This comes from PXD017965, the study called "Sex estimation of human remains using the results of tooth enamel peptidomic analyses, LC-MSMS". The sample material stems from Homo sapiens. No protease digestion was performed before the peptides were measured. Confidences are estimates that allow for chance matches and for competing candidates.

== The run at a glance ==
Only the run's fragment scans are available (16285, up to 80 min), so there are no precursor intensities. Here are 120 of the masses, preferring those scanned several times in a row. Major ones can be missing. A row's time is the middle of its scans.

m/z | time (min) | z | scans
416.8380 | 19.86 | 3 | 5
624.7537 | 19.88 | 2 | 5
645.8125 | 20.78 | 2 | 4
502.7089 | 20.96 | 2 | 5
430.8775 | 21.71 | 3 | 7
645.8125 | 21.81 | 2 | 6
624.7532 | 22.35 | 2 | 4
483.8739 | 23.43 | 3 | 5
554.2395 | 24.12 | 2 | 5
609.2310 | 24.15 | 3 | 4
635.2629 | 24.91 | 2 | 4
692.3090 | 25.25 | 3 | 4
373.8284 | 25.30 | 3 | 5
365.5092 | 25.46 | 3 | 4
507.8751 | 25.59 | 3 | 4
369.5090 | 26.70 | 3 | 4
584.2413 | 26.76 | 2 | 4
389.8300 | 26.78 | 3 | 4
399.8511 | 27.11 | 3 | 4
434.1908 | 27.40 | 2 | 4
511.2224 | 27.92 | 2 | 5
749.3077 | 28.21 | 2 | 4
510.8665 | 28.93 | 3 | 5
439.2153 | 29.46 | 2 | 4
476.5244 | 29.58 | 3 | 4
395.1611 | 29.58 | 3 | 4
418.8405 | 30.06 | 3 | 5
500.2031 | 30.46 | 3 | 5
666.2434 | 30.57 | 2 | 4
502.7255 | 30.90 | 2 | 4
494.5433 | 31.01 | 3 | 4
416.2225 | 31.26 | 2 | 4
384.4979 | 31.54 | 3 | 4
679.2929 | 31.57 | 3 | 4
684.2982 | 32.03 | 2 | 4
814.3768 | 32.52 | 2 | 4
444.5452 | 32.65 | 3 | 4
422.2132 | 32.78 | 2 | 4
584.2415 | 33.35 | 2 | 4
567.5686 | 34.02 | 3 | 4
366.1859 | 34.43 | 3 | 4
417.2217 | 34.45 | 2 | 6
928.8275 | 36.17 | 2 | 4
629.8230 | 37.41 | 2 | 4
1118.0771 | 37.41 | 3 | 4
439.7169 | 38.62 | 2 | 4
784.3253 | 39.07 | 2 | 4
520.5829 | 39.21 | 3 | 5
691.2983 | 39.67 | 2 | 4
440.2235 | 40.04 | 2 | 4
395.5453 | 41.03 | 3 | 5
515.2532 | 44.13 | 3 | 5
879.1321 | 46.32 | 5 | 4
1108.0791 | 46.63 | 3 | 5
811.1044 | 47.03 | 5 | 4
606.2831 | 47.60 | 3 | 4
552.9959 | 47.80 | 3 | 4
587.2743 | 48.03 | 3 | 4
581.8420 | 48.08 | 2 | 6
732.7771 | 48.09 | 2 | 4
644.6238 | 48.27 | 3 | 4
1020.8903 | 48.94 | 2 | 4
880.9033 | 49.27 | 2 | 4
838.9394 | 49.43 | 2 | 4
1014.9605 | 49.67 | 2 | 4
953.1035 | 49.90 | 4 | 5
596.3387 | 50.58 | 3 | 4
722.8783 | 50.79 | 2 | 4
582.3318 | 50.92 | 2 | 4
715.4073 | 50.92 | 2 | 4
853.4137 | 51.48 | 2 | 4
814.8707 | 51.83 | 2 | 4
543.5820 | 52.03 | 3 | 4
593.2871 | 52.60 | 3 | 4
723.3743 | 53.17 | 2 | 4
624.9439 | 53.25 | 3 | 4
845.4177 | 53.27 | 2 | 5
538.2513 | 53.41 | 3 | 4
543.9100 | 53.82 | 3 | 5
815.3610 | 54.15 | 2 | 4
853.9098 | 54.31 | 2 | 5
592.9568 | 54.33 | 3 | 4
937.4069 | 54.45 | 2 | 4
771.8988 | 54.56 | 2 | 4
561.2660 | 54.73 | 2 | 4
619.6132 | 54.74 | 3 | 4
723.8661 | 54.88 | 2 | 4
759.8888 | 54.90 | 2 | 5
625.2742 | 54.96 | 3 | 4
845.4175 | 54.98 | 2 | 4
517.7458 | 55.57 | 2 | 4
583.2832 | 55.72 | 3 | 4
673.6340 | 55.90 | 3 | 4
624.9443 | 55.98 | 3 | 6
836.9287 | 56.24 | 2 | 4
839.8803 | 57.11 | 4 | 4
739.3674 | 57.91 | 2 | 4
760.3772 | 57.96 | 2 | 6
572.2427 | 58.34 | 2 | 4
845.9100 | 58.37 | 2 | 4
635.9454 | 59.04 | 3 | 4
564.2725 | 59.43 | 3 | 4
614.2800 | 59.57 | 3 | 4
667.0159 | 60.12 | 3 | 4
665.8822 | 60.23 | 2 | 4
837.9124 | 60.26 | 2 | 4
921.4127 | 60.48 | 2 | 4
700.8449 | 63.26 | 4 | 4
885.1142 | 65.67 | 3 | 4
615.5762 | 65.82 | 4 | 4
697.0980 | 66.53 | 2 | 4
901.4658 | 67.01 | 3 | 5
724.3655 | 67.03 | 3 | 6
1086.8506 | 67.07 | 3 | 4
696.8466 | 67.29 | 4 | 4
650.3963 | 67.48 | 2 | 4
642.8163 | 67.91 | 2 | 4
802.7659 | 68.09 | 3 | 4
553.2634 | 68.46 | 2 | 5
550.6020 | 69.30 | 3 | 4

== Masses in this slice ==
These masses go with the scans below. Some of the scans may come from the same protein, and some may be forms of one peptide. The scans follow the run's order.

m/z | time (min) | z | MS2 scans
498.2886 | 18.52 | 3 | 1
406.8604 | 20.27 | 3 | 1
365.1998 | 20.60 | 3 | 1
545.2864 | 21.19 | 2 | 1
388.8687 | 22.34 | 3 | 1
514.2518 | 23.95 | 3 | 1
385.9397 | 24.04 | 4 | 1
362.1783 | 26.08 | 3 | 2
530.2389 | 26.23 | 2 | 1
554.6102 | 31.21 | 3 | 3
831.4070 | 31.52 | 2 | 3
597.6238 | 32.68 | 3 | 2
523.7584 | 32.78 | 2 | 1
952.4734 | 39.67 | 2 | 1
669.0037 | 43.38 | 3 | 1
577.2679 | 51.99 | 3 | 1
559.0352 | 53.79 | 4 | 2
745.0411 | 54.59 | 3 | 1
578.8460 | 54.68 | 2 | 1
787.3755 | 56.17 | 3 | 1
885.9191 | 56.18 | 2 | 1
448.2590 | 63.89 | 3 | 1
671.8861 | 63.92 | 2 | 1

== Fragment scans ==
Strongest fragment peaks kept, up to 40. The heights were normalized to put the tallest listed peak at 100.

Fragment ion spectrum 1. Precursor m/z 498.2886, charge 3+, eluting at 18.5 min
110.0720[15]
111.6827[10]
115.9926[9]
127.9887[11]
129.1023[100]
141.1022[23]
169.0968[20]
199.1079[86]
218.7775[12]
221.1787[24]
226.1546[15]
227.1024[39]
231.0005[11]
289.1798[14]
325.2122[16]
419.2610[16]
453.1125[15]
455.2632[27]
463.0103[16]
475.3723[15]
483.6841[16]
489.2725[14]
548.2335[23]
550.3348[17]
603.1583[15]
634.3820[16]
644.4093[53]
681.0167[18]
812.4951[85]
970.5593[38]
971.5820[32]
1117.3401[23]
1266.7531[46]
Assignments: 419.2610 = y4; 644.4093 = y6; 812.4951 = y8; 970.5593 = y10; 1266.7531 = y13; 227.1024 = b2; 129.1023 = y1-H2O; 199.1079 = a2; 141.1022 = int. PA-CO; 169.0968 = int. PA; 226.1546 = int. PK; 455.2632 = int. PAKSA
ID: PEPAKSAPAPKKGSK, probability 90%
Source protein: Histone H2B type 1-K (H2BC12, O60814) (or a close relative)

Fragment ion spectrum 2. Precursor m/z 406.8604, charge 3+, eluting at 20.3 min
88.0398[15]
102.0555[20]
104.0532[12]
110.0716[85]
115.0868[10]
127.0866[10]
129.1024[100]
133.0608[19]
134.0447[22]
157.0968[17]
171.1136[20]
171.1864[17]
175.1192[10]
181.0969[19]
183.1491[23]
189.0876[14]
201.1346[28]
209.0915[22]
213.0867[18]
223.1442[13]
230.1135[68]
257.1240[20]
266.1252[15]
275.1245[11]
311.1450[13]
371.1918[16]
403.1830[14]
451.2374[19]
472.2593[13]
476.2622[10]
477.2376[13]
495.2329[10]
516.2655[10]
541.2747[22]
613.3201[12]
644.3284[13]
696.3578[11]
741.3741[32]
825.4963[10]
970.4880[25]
Assignments: 133.0608 = y1; 230.1135 = y2; 495.2329 = y4; 970.4880 = y8; 213.0867 = y2-NH3; 477.2376 = y8-NH3(2+); 403.1830 = int. QHH; 476.2622 = int. PIQH; 516.2655 = int. IQHH; 613.3201 = int. PIQHH; 741.3741 = int. PIQHHQ; 104.0532 = imm. M; 110.0716 = imm. H
ID: M[Oxidation]TPIQHHQPN, probability 90%
Source protein: Amelogenin, X isoform (AMELX, Q99217)

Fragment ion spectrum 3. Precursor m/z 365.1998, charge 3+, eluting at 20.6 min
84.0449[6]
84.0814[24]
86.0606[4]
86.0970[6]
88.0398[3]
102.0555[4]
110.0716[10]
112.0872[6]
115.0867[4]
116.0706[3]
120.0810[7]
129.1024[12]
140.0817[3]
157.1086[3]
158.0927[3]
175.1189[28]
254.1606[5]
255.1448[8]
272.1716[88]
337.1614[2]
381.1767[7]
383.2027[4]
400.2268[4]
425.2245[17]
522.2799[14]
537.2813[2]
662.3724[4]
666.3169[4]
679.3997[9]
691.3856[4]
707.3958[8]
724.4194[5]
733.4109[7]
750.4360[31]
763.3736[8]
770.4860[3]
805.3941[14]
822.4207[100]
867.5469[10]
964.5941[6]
Assignments: 175.1189 = y1; 272.1716 = y2; 707.3958 = b6; 822.4207 = b7; 157.1086 = y1-H2O; 158.0927 = y1-NH3; 254.1606 = y2-H2O; 255.1448 = y2-NH3; 537.2813 = y5-H2O; 425.2245 = b3-NH3; 522.2799 = b4-NH3; 805.3941 = b7-NH3; 679.3997 = a6; 381.1767 = int. PPAD; 383.2027 = int. ERP; 84.0449 = imm. E-H2O; 88.0398 = imm. D; 102.0555 = imm. E; 112.0872 = imm. R-NH3
ID: RERPPADPR, probability 90%
Source protein: Lipolysis-stimulated lipoprotein receptor (LSR, Q86X29)

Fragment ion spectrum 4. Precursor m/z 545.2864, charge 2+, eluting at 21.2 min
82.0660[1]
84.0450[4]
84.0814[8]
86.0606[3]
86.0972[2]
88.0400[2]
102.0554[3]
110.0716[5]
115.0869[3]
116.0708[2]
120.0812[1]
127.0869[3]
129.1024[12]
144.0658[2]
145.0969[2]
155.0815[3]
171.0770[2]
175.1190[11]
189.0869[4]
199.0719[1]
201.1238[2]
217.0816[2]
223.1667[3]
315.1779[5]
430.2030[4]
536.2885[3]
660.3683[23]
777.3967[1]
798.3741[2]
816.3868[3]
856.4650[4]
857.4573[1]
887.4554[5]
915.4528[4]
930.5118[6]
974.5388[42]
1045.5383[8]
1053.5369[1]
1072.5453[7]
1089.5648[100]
Assignments: 175.1190 = y1; 660.3683 = y6; 974.5388 = y9; 217.0816 = b2; 430.2030 = b4; 816.3868 = b8; 915.4528 = b9; 856.4650 = y8-NH3; 199.0719 = b2-H2O; 798.3741 = b8-H2O; 88.0400 = a1; 189.0869 = a2; 887.4554 = a9; 1089.5648 = p; 315.1779 = int. TGR
ID: DTGRPSTTVR, probability 99%
Source protein: Desmoglein-1 (DSG1, Q02413), a common contaminant

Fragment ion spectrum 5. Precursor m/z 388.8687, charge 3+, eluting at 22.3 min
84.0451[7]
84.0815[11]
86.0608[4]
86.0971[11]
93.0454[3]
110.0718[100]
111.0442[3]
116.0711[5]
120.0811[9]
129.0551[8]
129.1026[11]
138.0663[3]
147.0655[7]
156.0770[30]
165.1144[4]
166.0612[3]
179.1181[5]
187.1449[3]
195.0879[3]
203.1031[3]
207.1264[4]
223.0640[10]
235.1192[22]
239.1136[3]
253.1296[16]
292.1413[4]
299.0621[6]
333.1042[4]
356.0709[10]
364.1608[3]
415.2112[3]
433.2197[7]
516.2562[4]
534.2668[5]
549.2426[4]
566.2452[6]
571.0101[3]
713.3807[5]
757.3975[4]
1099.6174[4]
Assignments: 156.0770 = y1; 253.1296 = y2; 235.1192 = b2; 433.2197 = b4; 138.0663 = y1-H2O; 364.1608 = y3-NH3; 415.2112 = b4-H2O; 207.1264 = a2; 239.1136 = int. TH; 534.2668 = int. PPTHT; 84.0451 = imm. Q-NH3; 86.0971 = imm. L/I; 110.0718 = imm. H
ID: HPPTHTLQPH, probability 85%
Source protein: Amelogenin, X isoform (AMELX, Q99217)

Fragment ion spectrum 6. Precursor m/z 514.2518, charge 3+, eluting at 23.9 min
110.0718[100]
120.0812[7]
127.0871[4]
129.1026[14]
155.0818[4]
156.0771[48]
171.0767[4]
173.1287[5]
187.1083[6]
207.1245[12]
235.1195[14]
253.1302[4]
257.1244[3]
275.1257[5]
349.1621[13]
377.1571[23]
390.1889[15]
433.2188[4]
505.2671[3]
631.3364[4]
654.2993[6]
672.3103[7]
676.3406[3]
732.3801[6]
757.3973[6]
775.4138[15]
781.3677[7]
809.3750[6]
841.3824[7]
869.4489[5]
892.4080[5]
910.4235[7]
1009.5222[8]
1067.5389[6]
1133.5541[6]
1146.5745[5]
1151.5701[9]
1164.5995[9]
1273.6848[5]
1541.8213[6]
Assignments: 156.0771 = y1; 390.1889 = y3; 631.3364 = y5; 732.3801 = y6; 869.4489 = y7; 1067.5389 = y9; 1164.5995 = y10; 377.1571 = b3; 672.3103 = b6; 809.3750 = b7; 910.4235 = b8; 1151.5701 = b10; 275.1257 = y2-H2O; 1146.5745 = y10-H2O; 654.2993 = b6-H2O; 892.4080 = b8-H2O; 1133.5541 = b10-H2O; 349.1621 = a3; 207.1245 = int. HP-CO; 235.1195 = int. HP; 433.2188 = int. HPPT; 110.0718 = imm. H
ID: [Gln->pyro-Glu]-QQHPPTHTLQPHH, probability 99%
Source protein: Amelogenin, X isoform (AMELX, Q99217)

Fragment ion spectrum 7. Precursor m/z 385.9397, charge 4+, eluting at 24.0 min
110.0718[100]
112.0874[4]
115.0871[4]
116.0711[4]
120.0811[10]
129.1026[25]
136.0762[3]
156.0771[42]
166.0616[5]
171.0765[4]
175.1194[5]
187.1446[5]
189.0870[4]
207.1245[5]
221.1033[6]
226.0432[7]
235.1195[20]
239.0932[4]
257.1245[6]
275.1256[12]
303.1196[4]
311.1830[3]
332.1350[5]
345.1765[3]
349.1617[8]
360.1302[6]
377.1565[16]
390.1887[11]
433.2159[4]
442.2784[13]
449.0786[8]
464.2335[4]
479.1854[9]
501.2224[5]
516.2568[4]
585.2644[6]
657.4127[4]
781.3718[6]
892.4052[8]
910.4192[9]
Same neutral mass as scan 6, at another charge and at about the same time. Recurring here: scan 6's b3, b8, y1 and y3.
Assignments: 156.0771 = y1; 390.1887 = y3; 377.1565 = b3; 910.4192 = b8; 275.1256 = y2-H2O; 501.2224 = y4-NH3; 360.1302 = b3-NH3; 892.4052 = b8-H2O; 349.1617 = a3; 207.1245 = int. HP-CO; 235.1195 = int. HP; 433.2159 = int. HPPT; 110.0718 = imm. H
ID: [Gln->pyro-Glu]-QQHPPTHTLQPHH, probability 90%
Source protein: Amelogenin, X isoform (AMELX, Q99217)

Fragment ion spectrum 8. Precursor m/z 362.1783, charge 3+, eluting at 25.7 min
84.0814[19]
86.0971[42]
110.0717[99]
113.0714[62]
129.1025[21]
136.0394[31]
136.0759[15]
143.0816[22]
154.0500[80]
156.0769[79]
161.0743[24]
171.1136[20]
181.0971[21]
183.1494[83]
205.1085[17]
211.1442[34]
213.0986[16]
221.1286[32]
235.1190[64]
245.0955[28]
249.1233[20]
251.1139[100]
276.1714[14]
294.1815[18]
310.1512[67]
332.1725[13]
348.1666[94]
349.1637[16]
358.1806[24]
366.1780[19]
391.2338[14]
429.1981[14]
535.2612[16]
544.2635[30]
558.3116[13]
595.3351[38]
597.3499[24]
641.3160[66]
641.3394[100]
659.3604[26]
Assignments: nothing assigned
ID: unassigned

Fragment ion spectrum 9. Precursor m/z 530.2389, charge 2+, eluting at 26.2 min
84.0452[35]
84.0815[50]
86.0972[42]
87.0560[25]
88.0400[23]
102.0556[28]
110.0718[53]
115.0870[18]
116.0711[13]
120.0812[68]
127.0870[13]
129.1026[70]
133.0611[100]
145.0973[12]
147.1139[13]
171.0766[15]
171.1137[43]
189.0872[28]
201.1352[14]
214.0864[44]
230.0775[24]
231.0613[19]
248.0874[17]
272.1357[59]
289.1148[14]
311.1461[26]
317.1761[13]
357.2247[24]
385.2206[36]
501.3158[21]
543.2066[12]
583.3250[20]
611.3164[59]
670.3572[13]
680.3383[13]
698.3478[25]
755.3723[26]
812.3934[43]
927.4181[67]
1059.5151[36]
Assignments: 133.0611 = y1; 248.0874 = y2; 385.2206 = b3; 611.3164 = b5; 698.3478 = b6; 812.3934 = b7; 927.4181 = b8; 230.0775 = y2-H2O; 231.0613 = y2-NH3; 680.3383 = b6-H2O; 357.2247 = a3; 583.3250 = a5; 670.3572 = a6; 84.0452 = imm. E-H2O; 87.0560 = imm. N; 88.0400 = imm. D; 102.0556 = imm. E
ID: VREEPSNDN, probability 95%
Source protein: Ciliogenesis and planar polarity effector 1 (CPLANE1, Q9H799)

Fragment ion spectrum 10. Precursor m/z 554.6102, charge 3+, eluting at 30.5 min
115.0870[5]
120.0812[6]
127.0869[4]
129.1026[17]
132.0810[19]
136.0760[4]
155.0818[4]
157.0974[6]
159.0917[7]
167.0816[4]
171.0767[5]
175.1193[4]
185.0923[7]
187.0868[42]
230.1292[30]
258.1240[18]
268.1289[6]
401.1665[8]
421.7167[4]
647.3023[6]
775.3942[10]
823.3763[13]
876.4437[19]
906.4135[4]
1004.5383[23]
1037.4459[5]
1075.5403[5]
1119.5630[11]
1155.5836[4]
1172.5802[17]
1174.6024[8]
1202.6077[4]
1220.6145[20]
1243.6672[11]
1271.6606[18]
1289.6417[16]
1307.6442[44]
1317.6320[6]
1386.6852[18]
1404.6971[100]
Assignments: 647.3023 = y5; 775.3942 = y6; 876.4437 = y7; 1004.5383 = y8; 1119.5630 = y9; 1220.6145 = y10; 1307.6442 = y11; 1404.6971 = y12; 258.1240 = b2; 1202.6077 = y10-H2O; 1289.6417 = y11-H2O; 1386.6852 = y12-H2O; 230.1292 = a2; 157.0974 = int. PS-CO; 167.0816 = int. PS-H2O; 185.0923 = int. PS; 401.1665 = int. PSTD; 159.0917 = imm. W
ID: AWPSTDKTKREEVD, probability 99%
Source protein: Amelogenin, X isoform (AMELX, Q99217)

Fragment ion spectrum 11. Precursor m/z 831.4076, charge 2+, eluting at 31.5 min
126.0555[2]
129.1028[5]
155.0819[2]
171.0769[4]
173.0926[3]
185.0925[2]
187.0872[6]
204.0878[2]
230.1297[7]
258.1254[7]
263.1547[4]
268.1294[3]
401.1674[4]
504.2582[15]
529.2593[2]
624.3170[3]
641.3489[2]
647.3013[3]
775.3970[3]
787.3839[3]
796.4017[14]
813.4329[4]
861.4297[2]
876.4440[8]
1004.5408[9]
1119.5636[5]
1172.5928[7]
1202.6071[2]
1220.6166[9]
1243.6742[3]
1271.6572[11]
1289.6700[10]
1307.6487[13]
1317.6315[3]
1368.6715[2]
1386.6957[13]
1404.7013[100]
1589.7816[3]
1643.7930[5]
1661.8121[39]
The same neutral mass as scan 10, at another charge. Shared peaks include scan 10's y5, y6, y7, y8, y9, y10, y11 and y12.
Assignments: 647.3013 = y5; 775.3970 = y6; 876.4440 = y7; 1004.5408 = y8; 1119.5636 = y9; 1220.6166 = y10; 1307.6487 = y11; 1404.7013 = y12; 258.1254 = b2; 1202.6071 = y10-H2O; 1386.6957 = y12-H2O; 787.3839 = y13-NH3(2+); 230.1297 = a2; 1661.8121 = p; 185.0925 = int. PS; 401.1674 = int. PSTD
ID: AWPSTDKTKREEVD, probability 99%
Source protein: Amelogenin, X isoform (AMELX, Q99217)

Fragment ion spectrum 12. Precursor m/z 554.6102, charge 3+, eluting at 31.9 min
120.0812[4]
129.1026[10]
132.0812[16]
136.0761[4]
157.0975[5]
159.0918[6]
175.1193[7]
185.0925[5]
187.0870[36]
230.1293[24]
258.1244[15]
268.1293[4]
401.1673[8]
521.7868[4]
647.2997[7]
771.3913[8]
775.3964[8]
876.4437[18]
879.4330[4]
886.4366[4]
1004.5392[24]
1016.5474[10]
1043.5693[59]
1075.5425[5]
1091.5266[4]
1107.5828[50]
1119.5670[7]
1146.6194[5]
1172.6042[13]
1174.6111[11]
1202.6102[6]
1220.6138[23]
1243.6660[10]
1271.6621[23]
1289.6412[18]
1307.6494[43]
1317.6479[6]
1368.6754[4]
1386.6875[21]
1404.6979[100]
The same precursor as scan 10. Recurring here: that scan's y5, y6, y7, y8, y9, y10, y11 and y12.
Assignments: 647.2997 = y5; 775.3964 = y6; 876.4437 = y7; 1004.5392 = y8; 1119.5670 = y9; 1220.6138 = y10; 1307.6494 = y11; 1404.6979 = y12; 258.1244 = b2; 1202.6102 = y10-H2O; 1289.6412 = y11-H2O; 1386.6875 = y12-H2O; 230.1293 = a2; 157.0975 = int. PS-CO; 185.0925 = int. PS; 401.1673 = int. PSTD; 159.0918 = imm. W
ID: AWPSTDKTKREEVD, probability 99%
Source protein: Amelogenin, X isoform (AMELX, Q99217)

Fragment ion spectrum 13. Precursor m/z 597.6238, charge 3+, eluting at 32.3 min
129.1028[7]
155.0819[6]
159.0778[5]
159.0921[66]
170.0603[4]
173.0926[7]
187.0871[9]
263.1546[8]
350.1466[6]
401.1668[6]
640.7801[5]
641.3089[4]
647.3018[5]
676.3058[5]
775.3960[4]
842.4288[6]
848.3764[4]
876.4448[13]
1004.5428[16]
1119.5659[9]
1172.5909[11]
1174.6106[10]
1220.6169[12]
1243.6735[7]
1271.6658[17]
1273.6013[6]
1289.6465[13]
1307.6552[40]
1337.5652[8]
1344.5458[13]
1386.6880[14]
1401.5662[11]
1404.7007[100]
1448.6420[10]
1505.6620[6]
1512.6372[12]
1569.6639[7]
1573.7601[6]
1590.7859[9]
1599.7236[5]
Compared with scan 10, the neutral mass is about 129.04 Da heavier. Shared peaks include scan 10's y5, y6, y7, y8, y9, y10, y11 and y12.
Assignments: 647.3018 = y5; 775.3960 = y6; 876.4448 = y7; 1004.5428 = y8; 1119.5659 = y9; 1220.6169 = y10; 1307.6552 = y11; 1404.7007 = y12; 1590.7859 = y13; 1289.6465 = y11-H2O; 1386.6880 = y12-H2O; 1573.7601 = y13-NH3; 173.0926 = a2; 401.1668 = int. PSTD; 159.0921 = imm. W
ID: EAWPSTDKTKREEVD, probability 99%
Source protein: Amelogenin, X isoform (AMELX, Q99217)

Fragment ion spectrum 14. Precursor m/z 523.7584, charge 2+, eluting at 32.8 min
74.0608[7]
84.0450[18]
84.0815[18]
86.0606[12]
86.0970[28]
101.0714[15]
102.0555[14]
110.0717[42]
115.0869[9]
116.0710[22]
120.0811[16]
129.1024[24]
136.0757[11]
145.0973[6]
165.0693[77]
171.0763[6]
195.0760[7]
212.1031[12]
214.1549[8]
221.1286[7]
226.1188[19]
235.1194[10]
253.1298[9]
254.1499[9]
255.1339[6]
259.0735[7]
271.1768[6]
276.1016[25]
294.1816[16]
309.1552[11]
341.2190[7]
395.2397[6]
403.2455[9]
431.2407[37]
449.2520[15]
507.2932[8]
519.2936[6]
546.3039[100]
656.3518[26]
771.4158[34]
Assignments: 116.0710 = y1; 253.1298 = y2; 449.2520 = y4; 546.3039 = y5; 771.4158 = y7; 276.1016 = b2; 235.1194 = y2-H2O; 431.2407 = y4-H2O; 212.1031 = b2-CH4SO; 259.0735 = b2-NH3; 309.1552 = b3-CH4SO; 294.1816 = int. PPV; 519.2936 = int. PQPPV; 656.3518 = int. PQPPVH; 84.0450 = imm. Q-NH3; 101.0714 = imm. Q; 110.0717 = imm. H
ID: M[Oxidation]QPQPPVHP, probability 99%
Source protein: Amelogenin, X isoform (AMELX, Q99217)

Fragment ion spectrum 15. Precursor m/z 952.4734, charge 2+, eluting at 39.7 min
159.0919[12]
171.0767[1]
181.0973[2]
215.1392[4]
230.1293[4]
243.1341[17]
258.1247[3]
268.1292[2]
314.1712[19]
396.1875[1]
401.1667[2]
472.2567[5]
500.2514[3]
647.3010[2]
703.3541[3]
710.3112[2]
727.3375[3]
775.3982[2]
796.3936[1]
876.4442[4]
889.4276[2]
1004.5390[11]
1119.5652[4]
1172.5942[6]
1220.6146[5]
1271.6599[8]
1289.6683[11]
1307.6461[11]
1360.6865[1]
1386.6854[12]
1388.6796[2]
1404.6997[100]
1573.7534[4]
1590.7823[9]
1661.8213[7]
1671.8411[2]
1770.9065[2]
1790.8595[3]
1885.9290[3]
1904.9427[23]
Relative to scan 13, the neutral mass is about 113.08 Da heavier. The peaks in common include scan 13's y6, y7, y8, y9, y10, y11, y12 and y13.
Assignments: 647.3010 = y5; 775.3982 = y6; 876.4442 = y7; 1004.5390 = y8; 1119.5652 = y9; 1220.6146 = y10; 1307.6461 = y11; 1404.6997 = y12; 1590.7823 = y13; 1661.8213 = y14; 1790.8595 = y15; 243.1341 = b2; 314.1712 = b3; 500.2514 = b4; 1671.8411 = b14; 1770.9065 = b15; 1386.6854 = y12-H2O; 1573.7534 = y13-NH3; 215.1392 = a2; 472.2567 = a4; 230.1293 = int. AW-CO; 258.1247 = int. AW; 401.1667 = int. PSTD; 159.0919 = imm. W
ID: LEAWPSTDKTKREEVD, probability 99%
Source protein: Amelogenin, X isoform (AMELX, Q99217)

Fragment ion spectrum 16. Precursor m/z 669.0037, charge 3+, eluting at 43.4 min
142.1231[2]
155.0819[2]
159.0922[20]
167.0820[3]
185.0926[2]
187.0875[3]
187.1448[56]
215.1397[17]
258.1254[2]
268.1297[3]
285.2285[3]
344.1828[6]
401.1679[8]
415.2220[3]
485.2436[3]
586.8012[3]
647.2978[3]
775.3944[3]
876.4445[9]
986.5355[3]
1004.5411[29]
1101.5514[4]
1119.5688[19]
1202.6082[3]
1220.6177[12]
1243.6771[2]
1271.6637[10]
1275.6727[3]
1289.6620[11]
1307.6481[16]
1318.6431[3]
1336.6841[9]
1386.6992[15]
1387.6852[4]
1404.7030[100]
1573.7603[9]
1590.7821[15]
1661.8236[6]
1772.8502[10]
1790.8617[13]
Relative to scan 15, the neutral mass is about 101.06 Da heavier. Recurring here: scan 15's y8, y9, y10, y11, y12, y13, y14 and y15. Shifted by that mass: that scan's b2 to 344.1828 (b3 here), b3 to 415.2220 (b4 here).
Assignments: 647.2978 = y5; 775.3944 = y6; 876.4445 = y7; 1004.5411 = y8; 1119.5688 = y9; 1220.6177 = y10; 1307.6481 = y11; 1404.7030 = y12; 1590.7821 = y13; 1661.8236 = y14; 1790.8617 = y15; 215.1397 = b2; 344.1828 = b3; 415.2220 = b4; 986.5355 = y8-H2O; 1101.5514 = y9-H2O; 1202.6082 = y10-H2O; 1386.6992 = y12-H2O; 1387.6852 = y12-NH3; 1573.7603 = y13-NH3; 187.1448 = a2; 167.0820 = int. PS-H2O; 185.0926 = int. PS; 258.1254 = int. AW; 401.1679 = int. PSTD; 159.0922 = imm. W
ID: TLEAWPSTDKTKREEVD, probability 99%
Source protein: Amelogenin, X isoform (AMELX, Q99217)

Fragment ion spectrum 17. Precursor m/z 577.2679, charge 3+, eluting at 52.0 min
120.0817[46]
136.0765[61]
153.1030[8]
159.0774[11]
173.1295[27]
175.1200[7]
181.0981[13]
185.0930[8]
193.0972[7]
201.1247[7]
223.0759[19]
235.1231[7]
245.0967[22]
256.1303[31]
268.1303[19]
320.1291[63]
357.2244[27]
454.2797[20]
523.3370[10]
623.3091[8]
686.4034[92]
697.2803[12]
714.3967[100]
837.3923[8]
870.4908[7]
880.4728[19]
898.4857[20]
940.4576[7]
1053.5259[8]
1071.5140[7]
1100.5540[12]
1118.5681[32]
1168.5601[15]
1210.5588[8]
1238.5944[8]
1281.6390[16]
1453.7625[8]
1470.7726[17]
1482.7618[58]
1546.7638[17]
Assignments: 223.0759 = y2; 320.1291 = y3; 201.1247 = b2; 357.2244 = b3; 454.2797 = b4; 714.3967 = b6; 898.4857 = b8; 1118.5681 = b10; 1281.6390 = b11; 159.0774 = y2-CH4SO; 256.1303 = y3-CH4SO; 880.4728 = b8-H2O; 1100.5540 = b10-H2O; 173.1295 = a2; 686.4034 = a6; 870.4908 = a8; 185.0930 = int. PS; 245.0967 = int. PM[Oxidation]; 136.0765 = imm. Y
ID: SIRPPYPSYGYEPM[Oxidation]G, probability 99%
Source protein: Amelogenin, X isoform (AMELX, Q99217)

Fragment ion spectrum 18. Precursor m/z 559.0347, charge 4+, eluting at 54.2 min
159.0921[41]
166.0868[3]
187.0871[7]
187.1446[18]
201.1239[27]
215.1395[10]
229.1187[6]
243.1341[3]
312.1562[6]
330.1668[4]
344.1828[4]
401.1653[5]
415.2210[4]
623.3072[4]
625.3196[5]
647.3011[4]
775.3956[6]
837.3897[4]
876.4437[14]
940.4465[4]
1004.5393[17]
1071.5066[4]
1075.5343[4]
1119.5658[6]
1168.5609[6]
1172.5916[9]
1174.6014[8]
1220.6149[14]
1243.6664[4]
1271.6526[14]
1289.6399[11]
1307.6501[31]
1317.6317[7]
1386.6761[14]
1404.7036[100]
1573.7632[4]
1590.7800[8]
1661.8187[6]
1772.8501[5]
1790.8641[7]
Relative to scan 16, this peptide measures about 228.12 Da heavier. The peaks in common include scan 16's y8, y9, y10, y11, y12, y13, y14 and y15.
Assignments: 647.3011 = y5; 775.3956 = y6; 876.4437 = y7; 1004.5393 = y8; 1119.5658 = y9; 1220.6149 = y10; 1307.6501 = y11; 1404.7036 = y12; 1590.7800 = y13; 1661.8187 = y14; 1790.8641 = y15; 229.1187 = b2; 330.1668 = b3; 1289.6399 = y11-H2O; 1573.7632 = y13-NH3; 1772.8501 = y15-H2O; 312.1562 = b3-H2O; 625.3196 = b6-H2O; 201.1239 = a2; 187.1446 = int. LT-CO; 215.1395 = int. LT; 243.1341 = int. LE; 344.1828 = int. TLE; 401.1653 = int. PSTD; 415.2210 = int. TLEA; 159.0921 = imm. W
ID: DLTLEAWPSTDKTKREEVD, probability 90%
Source protein: Amelogenin, X isoform (AMELX, Q99217)

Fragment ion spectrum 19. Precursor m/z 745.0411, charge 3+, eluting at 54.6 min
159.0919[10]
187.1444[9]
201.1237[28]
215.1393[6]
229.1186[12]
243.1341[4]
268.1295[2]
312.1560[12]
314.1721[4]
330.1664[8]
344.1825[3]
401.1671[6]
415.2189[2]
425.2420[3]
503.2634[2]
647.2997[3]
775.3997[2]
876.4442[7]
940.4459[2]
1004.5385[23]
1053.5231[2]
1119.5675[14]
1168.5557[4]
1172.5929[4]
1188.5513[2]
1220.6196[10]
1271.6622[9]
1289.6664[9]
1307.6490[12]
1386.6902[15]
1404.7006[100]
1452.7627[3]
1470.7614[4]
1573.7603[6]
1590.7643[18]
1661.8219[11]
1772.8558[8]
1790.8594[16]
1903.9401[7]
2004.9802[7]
The same neutral mass as scan 18, in a different charge state and at about the same time. Recurring here: scan 18's y8, y9, y10, y11, y12, y13, y14 and y15.
Assignments: 647.2997 = y5; 775.3997 = y6; 876.4442 = y7; 1004.5385 = y8; 1119.5675 = y9; 1220.6196 = y10; 1307.6490 = y11; 1404.7006 = y12; 1590.7643 = y13; 1661.8219 = y14; 1790.8594 = y15; 1903.9401 = y16; 2004.9802 = y17; 229.1186 = b2; 330.1664 = b3; 1386.6902 = y12-H2O; 1573.7603 = y13-NH3; 1772.8558 = y15-H2O; 312.1560 = b3-H2O; 425.2420 = b4-H2O; 201.1237 = a2; 187.1444 = int. LT-CO; 215.1393 = int. LT; 243.1341 = int. LE; 314.1721 = int. LEA; 344.1825 = int. TLE; 401.1671 = int. PSTD; 415.2189 = int. TLEA; 159.0919 = imm. W
ID: DLTLEAWPSTDKTKREEVD, probability 99%
Source protein: Amelogenin, X isoform (AMELX, Q99217)

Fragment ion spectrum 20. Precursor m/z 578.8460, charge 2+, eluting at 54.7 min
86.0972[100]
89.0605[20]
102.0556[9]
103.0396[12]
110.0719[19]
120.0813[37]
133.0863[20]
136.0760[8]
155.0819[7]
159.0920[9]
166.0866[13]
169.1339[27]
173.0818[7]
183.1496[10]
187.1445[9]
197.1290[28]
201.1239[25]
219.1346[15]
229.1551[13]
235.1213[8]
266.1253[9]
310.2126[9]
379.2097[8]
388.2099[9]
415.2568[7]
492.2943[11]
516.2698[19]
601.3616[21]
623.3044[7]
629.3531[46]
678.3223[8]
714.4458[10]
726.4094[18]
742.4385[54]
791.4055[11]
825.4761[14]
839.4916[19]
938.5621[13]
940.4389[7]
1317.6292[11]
Assignments: 219.1346 = y2; 415.2568 = y4; 388.2099 = b3; 516.2698 = b4; 629.3531 = b5; 742.4385 = b6; 839.4916 = b7; 938.5621 = b8; 201.1239 = y2-H2O; 601.3616 = a5; 714.4458 = a6; 169.1339 = int. PV-CO; 197.1290 = int. PV; 266.1253 = int. HQ; 310.2126 = int. IPV; 379.2097 = int. HQI; 492.2943 = int. HQII; 86.0972 = imm. L/I; 110.0719 = imm. H
ID: LHHQIIPVLS, probability 99%
Source protein: Amelogenin, X isoform (AMELX, Q99217)

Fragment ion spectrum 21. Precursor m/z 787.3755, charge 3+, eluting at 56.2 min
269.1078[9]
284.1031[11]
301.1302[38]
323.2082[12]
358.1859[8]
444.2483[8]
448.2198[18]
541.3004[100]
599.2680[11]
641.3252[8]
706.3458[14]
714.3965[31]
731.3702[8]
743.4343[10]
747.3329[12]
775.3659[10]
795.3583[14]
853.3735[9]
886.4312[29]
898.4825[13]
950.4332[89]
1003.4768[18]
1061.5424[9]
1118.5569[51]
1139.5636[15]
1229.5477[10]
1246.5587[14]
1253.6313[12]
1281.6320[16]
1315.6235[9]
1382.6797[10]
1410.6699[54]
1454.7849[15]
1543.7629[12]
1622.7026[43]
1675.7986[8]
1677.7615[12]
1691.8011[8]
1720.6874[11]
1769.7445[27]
Relative to scan 17, the neutral mass is about 630.32 Da heavier. The peaks in common include scan 17's b6, b8, b10 and b11. Moved by the same mass: that scan's y3 to 950.4332 (y8 here).
Assignments: 706.3458 = y6; 853.3735 = y7; 950.4332 = y8; 714.3965 = b6; 898.4825 = b8; 1061.5424 = b9; 1118.5569 = b10; 1281.6320 = b11; 641.3252 = b11(2+); 1410.6699 = b12; 886.4312 = y8-CH4SO; 1253.6313 = a11; 1382.6797 = a12; 301.1302 = int. GGW
ID: SIRPPYPSYGYEPM[Oxidation]GGWLHH, probability 90%
Source protein: Amelogenin, X isoform (AMELX, Q99217)

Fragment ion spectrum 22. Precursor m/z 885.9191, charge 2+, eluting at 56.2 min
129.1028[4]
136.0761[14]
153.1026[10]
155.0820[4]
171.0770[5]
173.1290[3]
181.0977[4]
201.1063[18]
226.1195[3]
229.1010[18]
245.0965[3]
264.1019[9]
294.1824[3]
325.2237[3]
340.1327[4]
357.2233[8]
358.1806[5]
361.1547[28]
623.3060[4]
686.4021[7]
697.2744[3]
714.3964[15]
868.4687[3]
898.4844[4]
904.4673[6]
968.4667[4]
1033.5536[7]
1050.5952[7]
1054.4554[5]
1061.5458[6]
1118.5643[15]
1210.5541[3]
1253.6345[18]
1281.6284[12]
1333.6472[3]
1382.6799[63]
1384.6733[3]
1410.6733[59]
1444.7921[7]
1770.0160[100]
Compared with scan 17, the neutral mass is about 41.04 Da heavier. The peaks in common include that scan's b3, b6, b8, b10 and b11.
Assignments: 264.1019 = y3; 361.1547 = y4; 357.2233 = b3; 714.3964 = b6; 898.4844 = b8; 1061.5458 = b9; 1118.5643 = b10; 1281.6284 = b11; 1410.6733 = b12; 173.1290 = a2; 686.4021 = a6; 1033.5536 = a9; 1253.6345 = a11; 1382.6799 = a12; 136.0761 = imm. Y
ID: SIRPPYPSYGYEPMGG, probability 90%
Source protein: Amelogenin, X isoform (AMELX, Q99217)

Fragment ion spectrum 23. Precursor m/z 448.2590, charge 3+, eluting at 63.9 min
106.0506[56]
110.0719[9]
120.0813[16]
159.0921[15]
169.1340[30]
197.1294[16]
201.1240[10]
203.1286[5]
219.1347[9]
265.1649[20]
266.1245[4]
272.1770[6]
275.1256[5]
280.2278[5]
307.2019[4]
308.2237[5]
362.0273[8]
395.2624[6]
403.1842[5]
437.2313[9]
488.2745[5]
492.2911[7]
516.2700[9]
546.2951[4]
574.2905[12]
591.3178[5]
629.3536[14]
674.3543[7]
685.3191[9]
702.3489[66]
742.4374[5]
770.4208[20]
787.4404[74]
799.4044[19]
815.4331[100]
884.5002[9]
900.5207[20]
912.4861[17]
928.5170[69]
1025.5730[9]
Compared with scan 20, the neutral mass is about 186.08 Da heavier. The peaks in common include that scan's y2. Moved by the same mass: scan 20's b3 to 574.2905 (b4 here), b4 to 702.3489 (b5 here), b5 to 815.4331 (b6 here), b6 to 928.5170 (b7 here), b7 to 1025.5730 (b8 here).
Assignments: 106.0506 = y1; 219.1347 = y2; 437.2313 = b3; 574.2905 = b4; 702.3489 = b5; 815.4331 = b6; 928.5170 = b7; 1025.5730 = b8; 201.1240 = y2-H2O; 685.3191 = b5-NH3; 272.1770 = a2; 546.2951 = a4; 674.3543 = a5; 787.4404 = a6; 900.5207 = a7; 169.1340 = int. PV-CO; 197.1294 = int. PV; 266.1245 = int. HQ; 275.1256 = int. HH; 403.1842 = int. HHQ; 492.2911 = int. HQII; 516.2700 = int. LHHQ; 110.0719 = imm. H; 159.0921 = imm. W
ID: WLHHQIIPVLS, probability 99%
Source protein: Amelogenin, X isoform (AMELX, Q99217)

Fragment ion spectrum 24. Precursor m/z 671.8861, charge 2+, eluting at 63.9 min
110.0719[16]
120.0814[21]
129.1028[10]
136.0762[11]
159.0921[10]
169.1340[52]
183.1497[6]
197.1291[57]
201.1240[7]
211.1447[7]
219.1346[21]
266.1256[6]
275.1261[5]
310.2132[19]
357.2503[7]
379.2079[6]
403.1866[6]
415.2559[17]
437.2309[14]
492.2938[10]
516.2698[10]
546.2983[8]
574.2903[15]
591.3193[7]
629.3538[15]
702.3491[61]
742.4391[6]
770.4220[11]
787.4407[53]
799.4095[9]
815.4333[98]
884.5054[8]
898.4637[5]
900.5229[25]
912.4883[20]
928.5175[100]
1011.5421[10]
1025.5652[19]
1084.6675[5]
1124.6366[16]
The same neutral mass as scan 23, in a different charge state and at about the same time. The peaks in common include scan 23's b3, b4, b5, b6, b7, b8 and y2.
Assignments: 219.1346 = y2; 415.2559 = y4; 437.2309 = b3; 574.2903 = b4; 702.3491 = b5; 815.4333 = b6; 928.5175 = b7; 1025.5652 = b8; 1124.6366 = b9; 201.1240 = y2-H2O; 546.2983 = a4; 787.4407 = a6; 900.5229 = a7; 169.1340 = int. PV-CO; 183.1497 = int. IP-CO; 197.1291 = int. PV; 211.1447 = int. IP; 266.1256 = int. HQ; 275.1261 = int. HH; 310.2132 = int. IPV; 379.2079 = int. HQI; 403.1866 = int. HHQ; 492.2938 = int. HQII; 516.2698 = int. LHHQ; 110.0719 = imm. H; 159.0921 = imm. W
ID: WLHHQIIPVLS, probability 99%
Source protein: Amelogenin, X isoform (AMELX, Q99217)

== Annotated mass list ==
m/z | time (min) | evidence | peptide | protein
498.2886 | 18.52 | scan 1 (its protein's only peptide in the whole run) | PEPAKSAPAPKKGSK | H2BC12 (or a close relative) (rests on one peptide)
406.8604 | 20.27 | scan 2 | M[Oxidation]TPIQHHQPN | AMELX
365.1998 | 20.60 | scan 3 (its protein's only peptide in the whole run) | RERPPADPR | LSR (rests on one peptide)
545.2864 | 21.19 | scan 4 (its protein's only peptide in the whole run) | DTGRPSTTVR | DSG1, a contaminant (rests on one peptide)
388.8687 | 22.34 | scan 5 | HPPTHTLQPH | AMELX
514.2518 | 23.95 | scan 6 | [Gln->pyro-Glu]-QQHPPTHTLQPHH | AMELX
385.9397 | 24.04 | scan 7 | [Gln->pyro-Glu]-QQHPPTHTLQPHH | AMELX
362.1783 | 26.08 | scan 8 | unknown | -
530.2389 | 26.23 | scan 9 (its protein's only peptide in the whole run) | VREEPSNDN | CPLANE1 (rests on one peptide)
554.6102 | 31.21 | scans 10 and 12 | AWPSTDKTKREEVD | AMELX
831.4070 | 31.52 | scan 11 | AWPSTDKTKREEVD | AMELX
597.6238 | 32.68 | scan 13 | EAWPSTDKTKREEVD | AMELX
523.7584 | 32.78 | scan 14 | M[Oxidation]QPQPPVHP | AMELX
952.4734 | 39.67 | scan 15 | LEAWPSTDKTKREEVD | AMELX
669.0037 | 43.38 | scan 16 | TLEAWPSTDKTKREEVD | AMELX
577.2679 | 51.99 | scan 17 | SIRPPYPSYGYEPM[Oxidation]G | AMELX
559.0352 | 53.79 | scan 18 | DLTLEAWPSTDKTKREEVD | AMELX
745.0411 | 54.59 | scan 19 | DLTLEAWPSTDKTKREEVD | AMELX
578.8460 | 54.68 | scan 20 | LHHQIIPVLS | AMELX
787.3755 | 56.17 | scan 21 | SIRPPYPSYGYEPM[Oxidation]GGWLHH | AMELX
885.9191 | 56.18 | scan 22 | SIRPPYPSYGYEPMGG | AMELX
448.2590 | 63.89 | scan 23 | WLHHQIIPVLS | AMELX
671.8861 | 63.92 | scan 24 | WLHHQIIPVLS | AMELX

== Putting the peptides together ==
- Scans 2, 5, 6, 7, 10, 11, 12, 13, 14, 15, 16, 17, 18, 19, 20, 21, 22, 23 and 24: 14 peptides of Amelogenin, X isoform (AMELX, Q99217). These scans cover residues 44-83, 109-118, 140-148 and 173-191 of its 191 residues.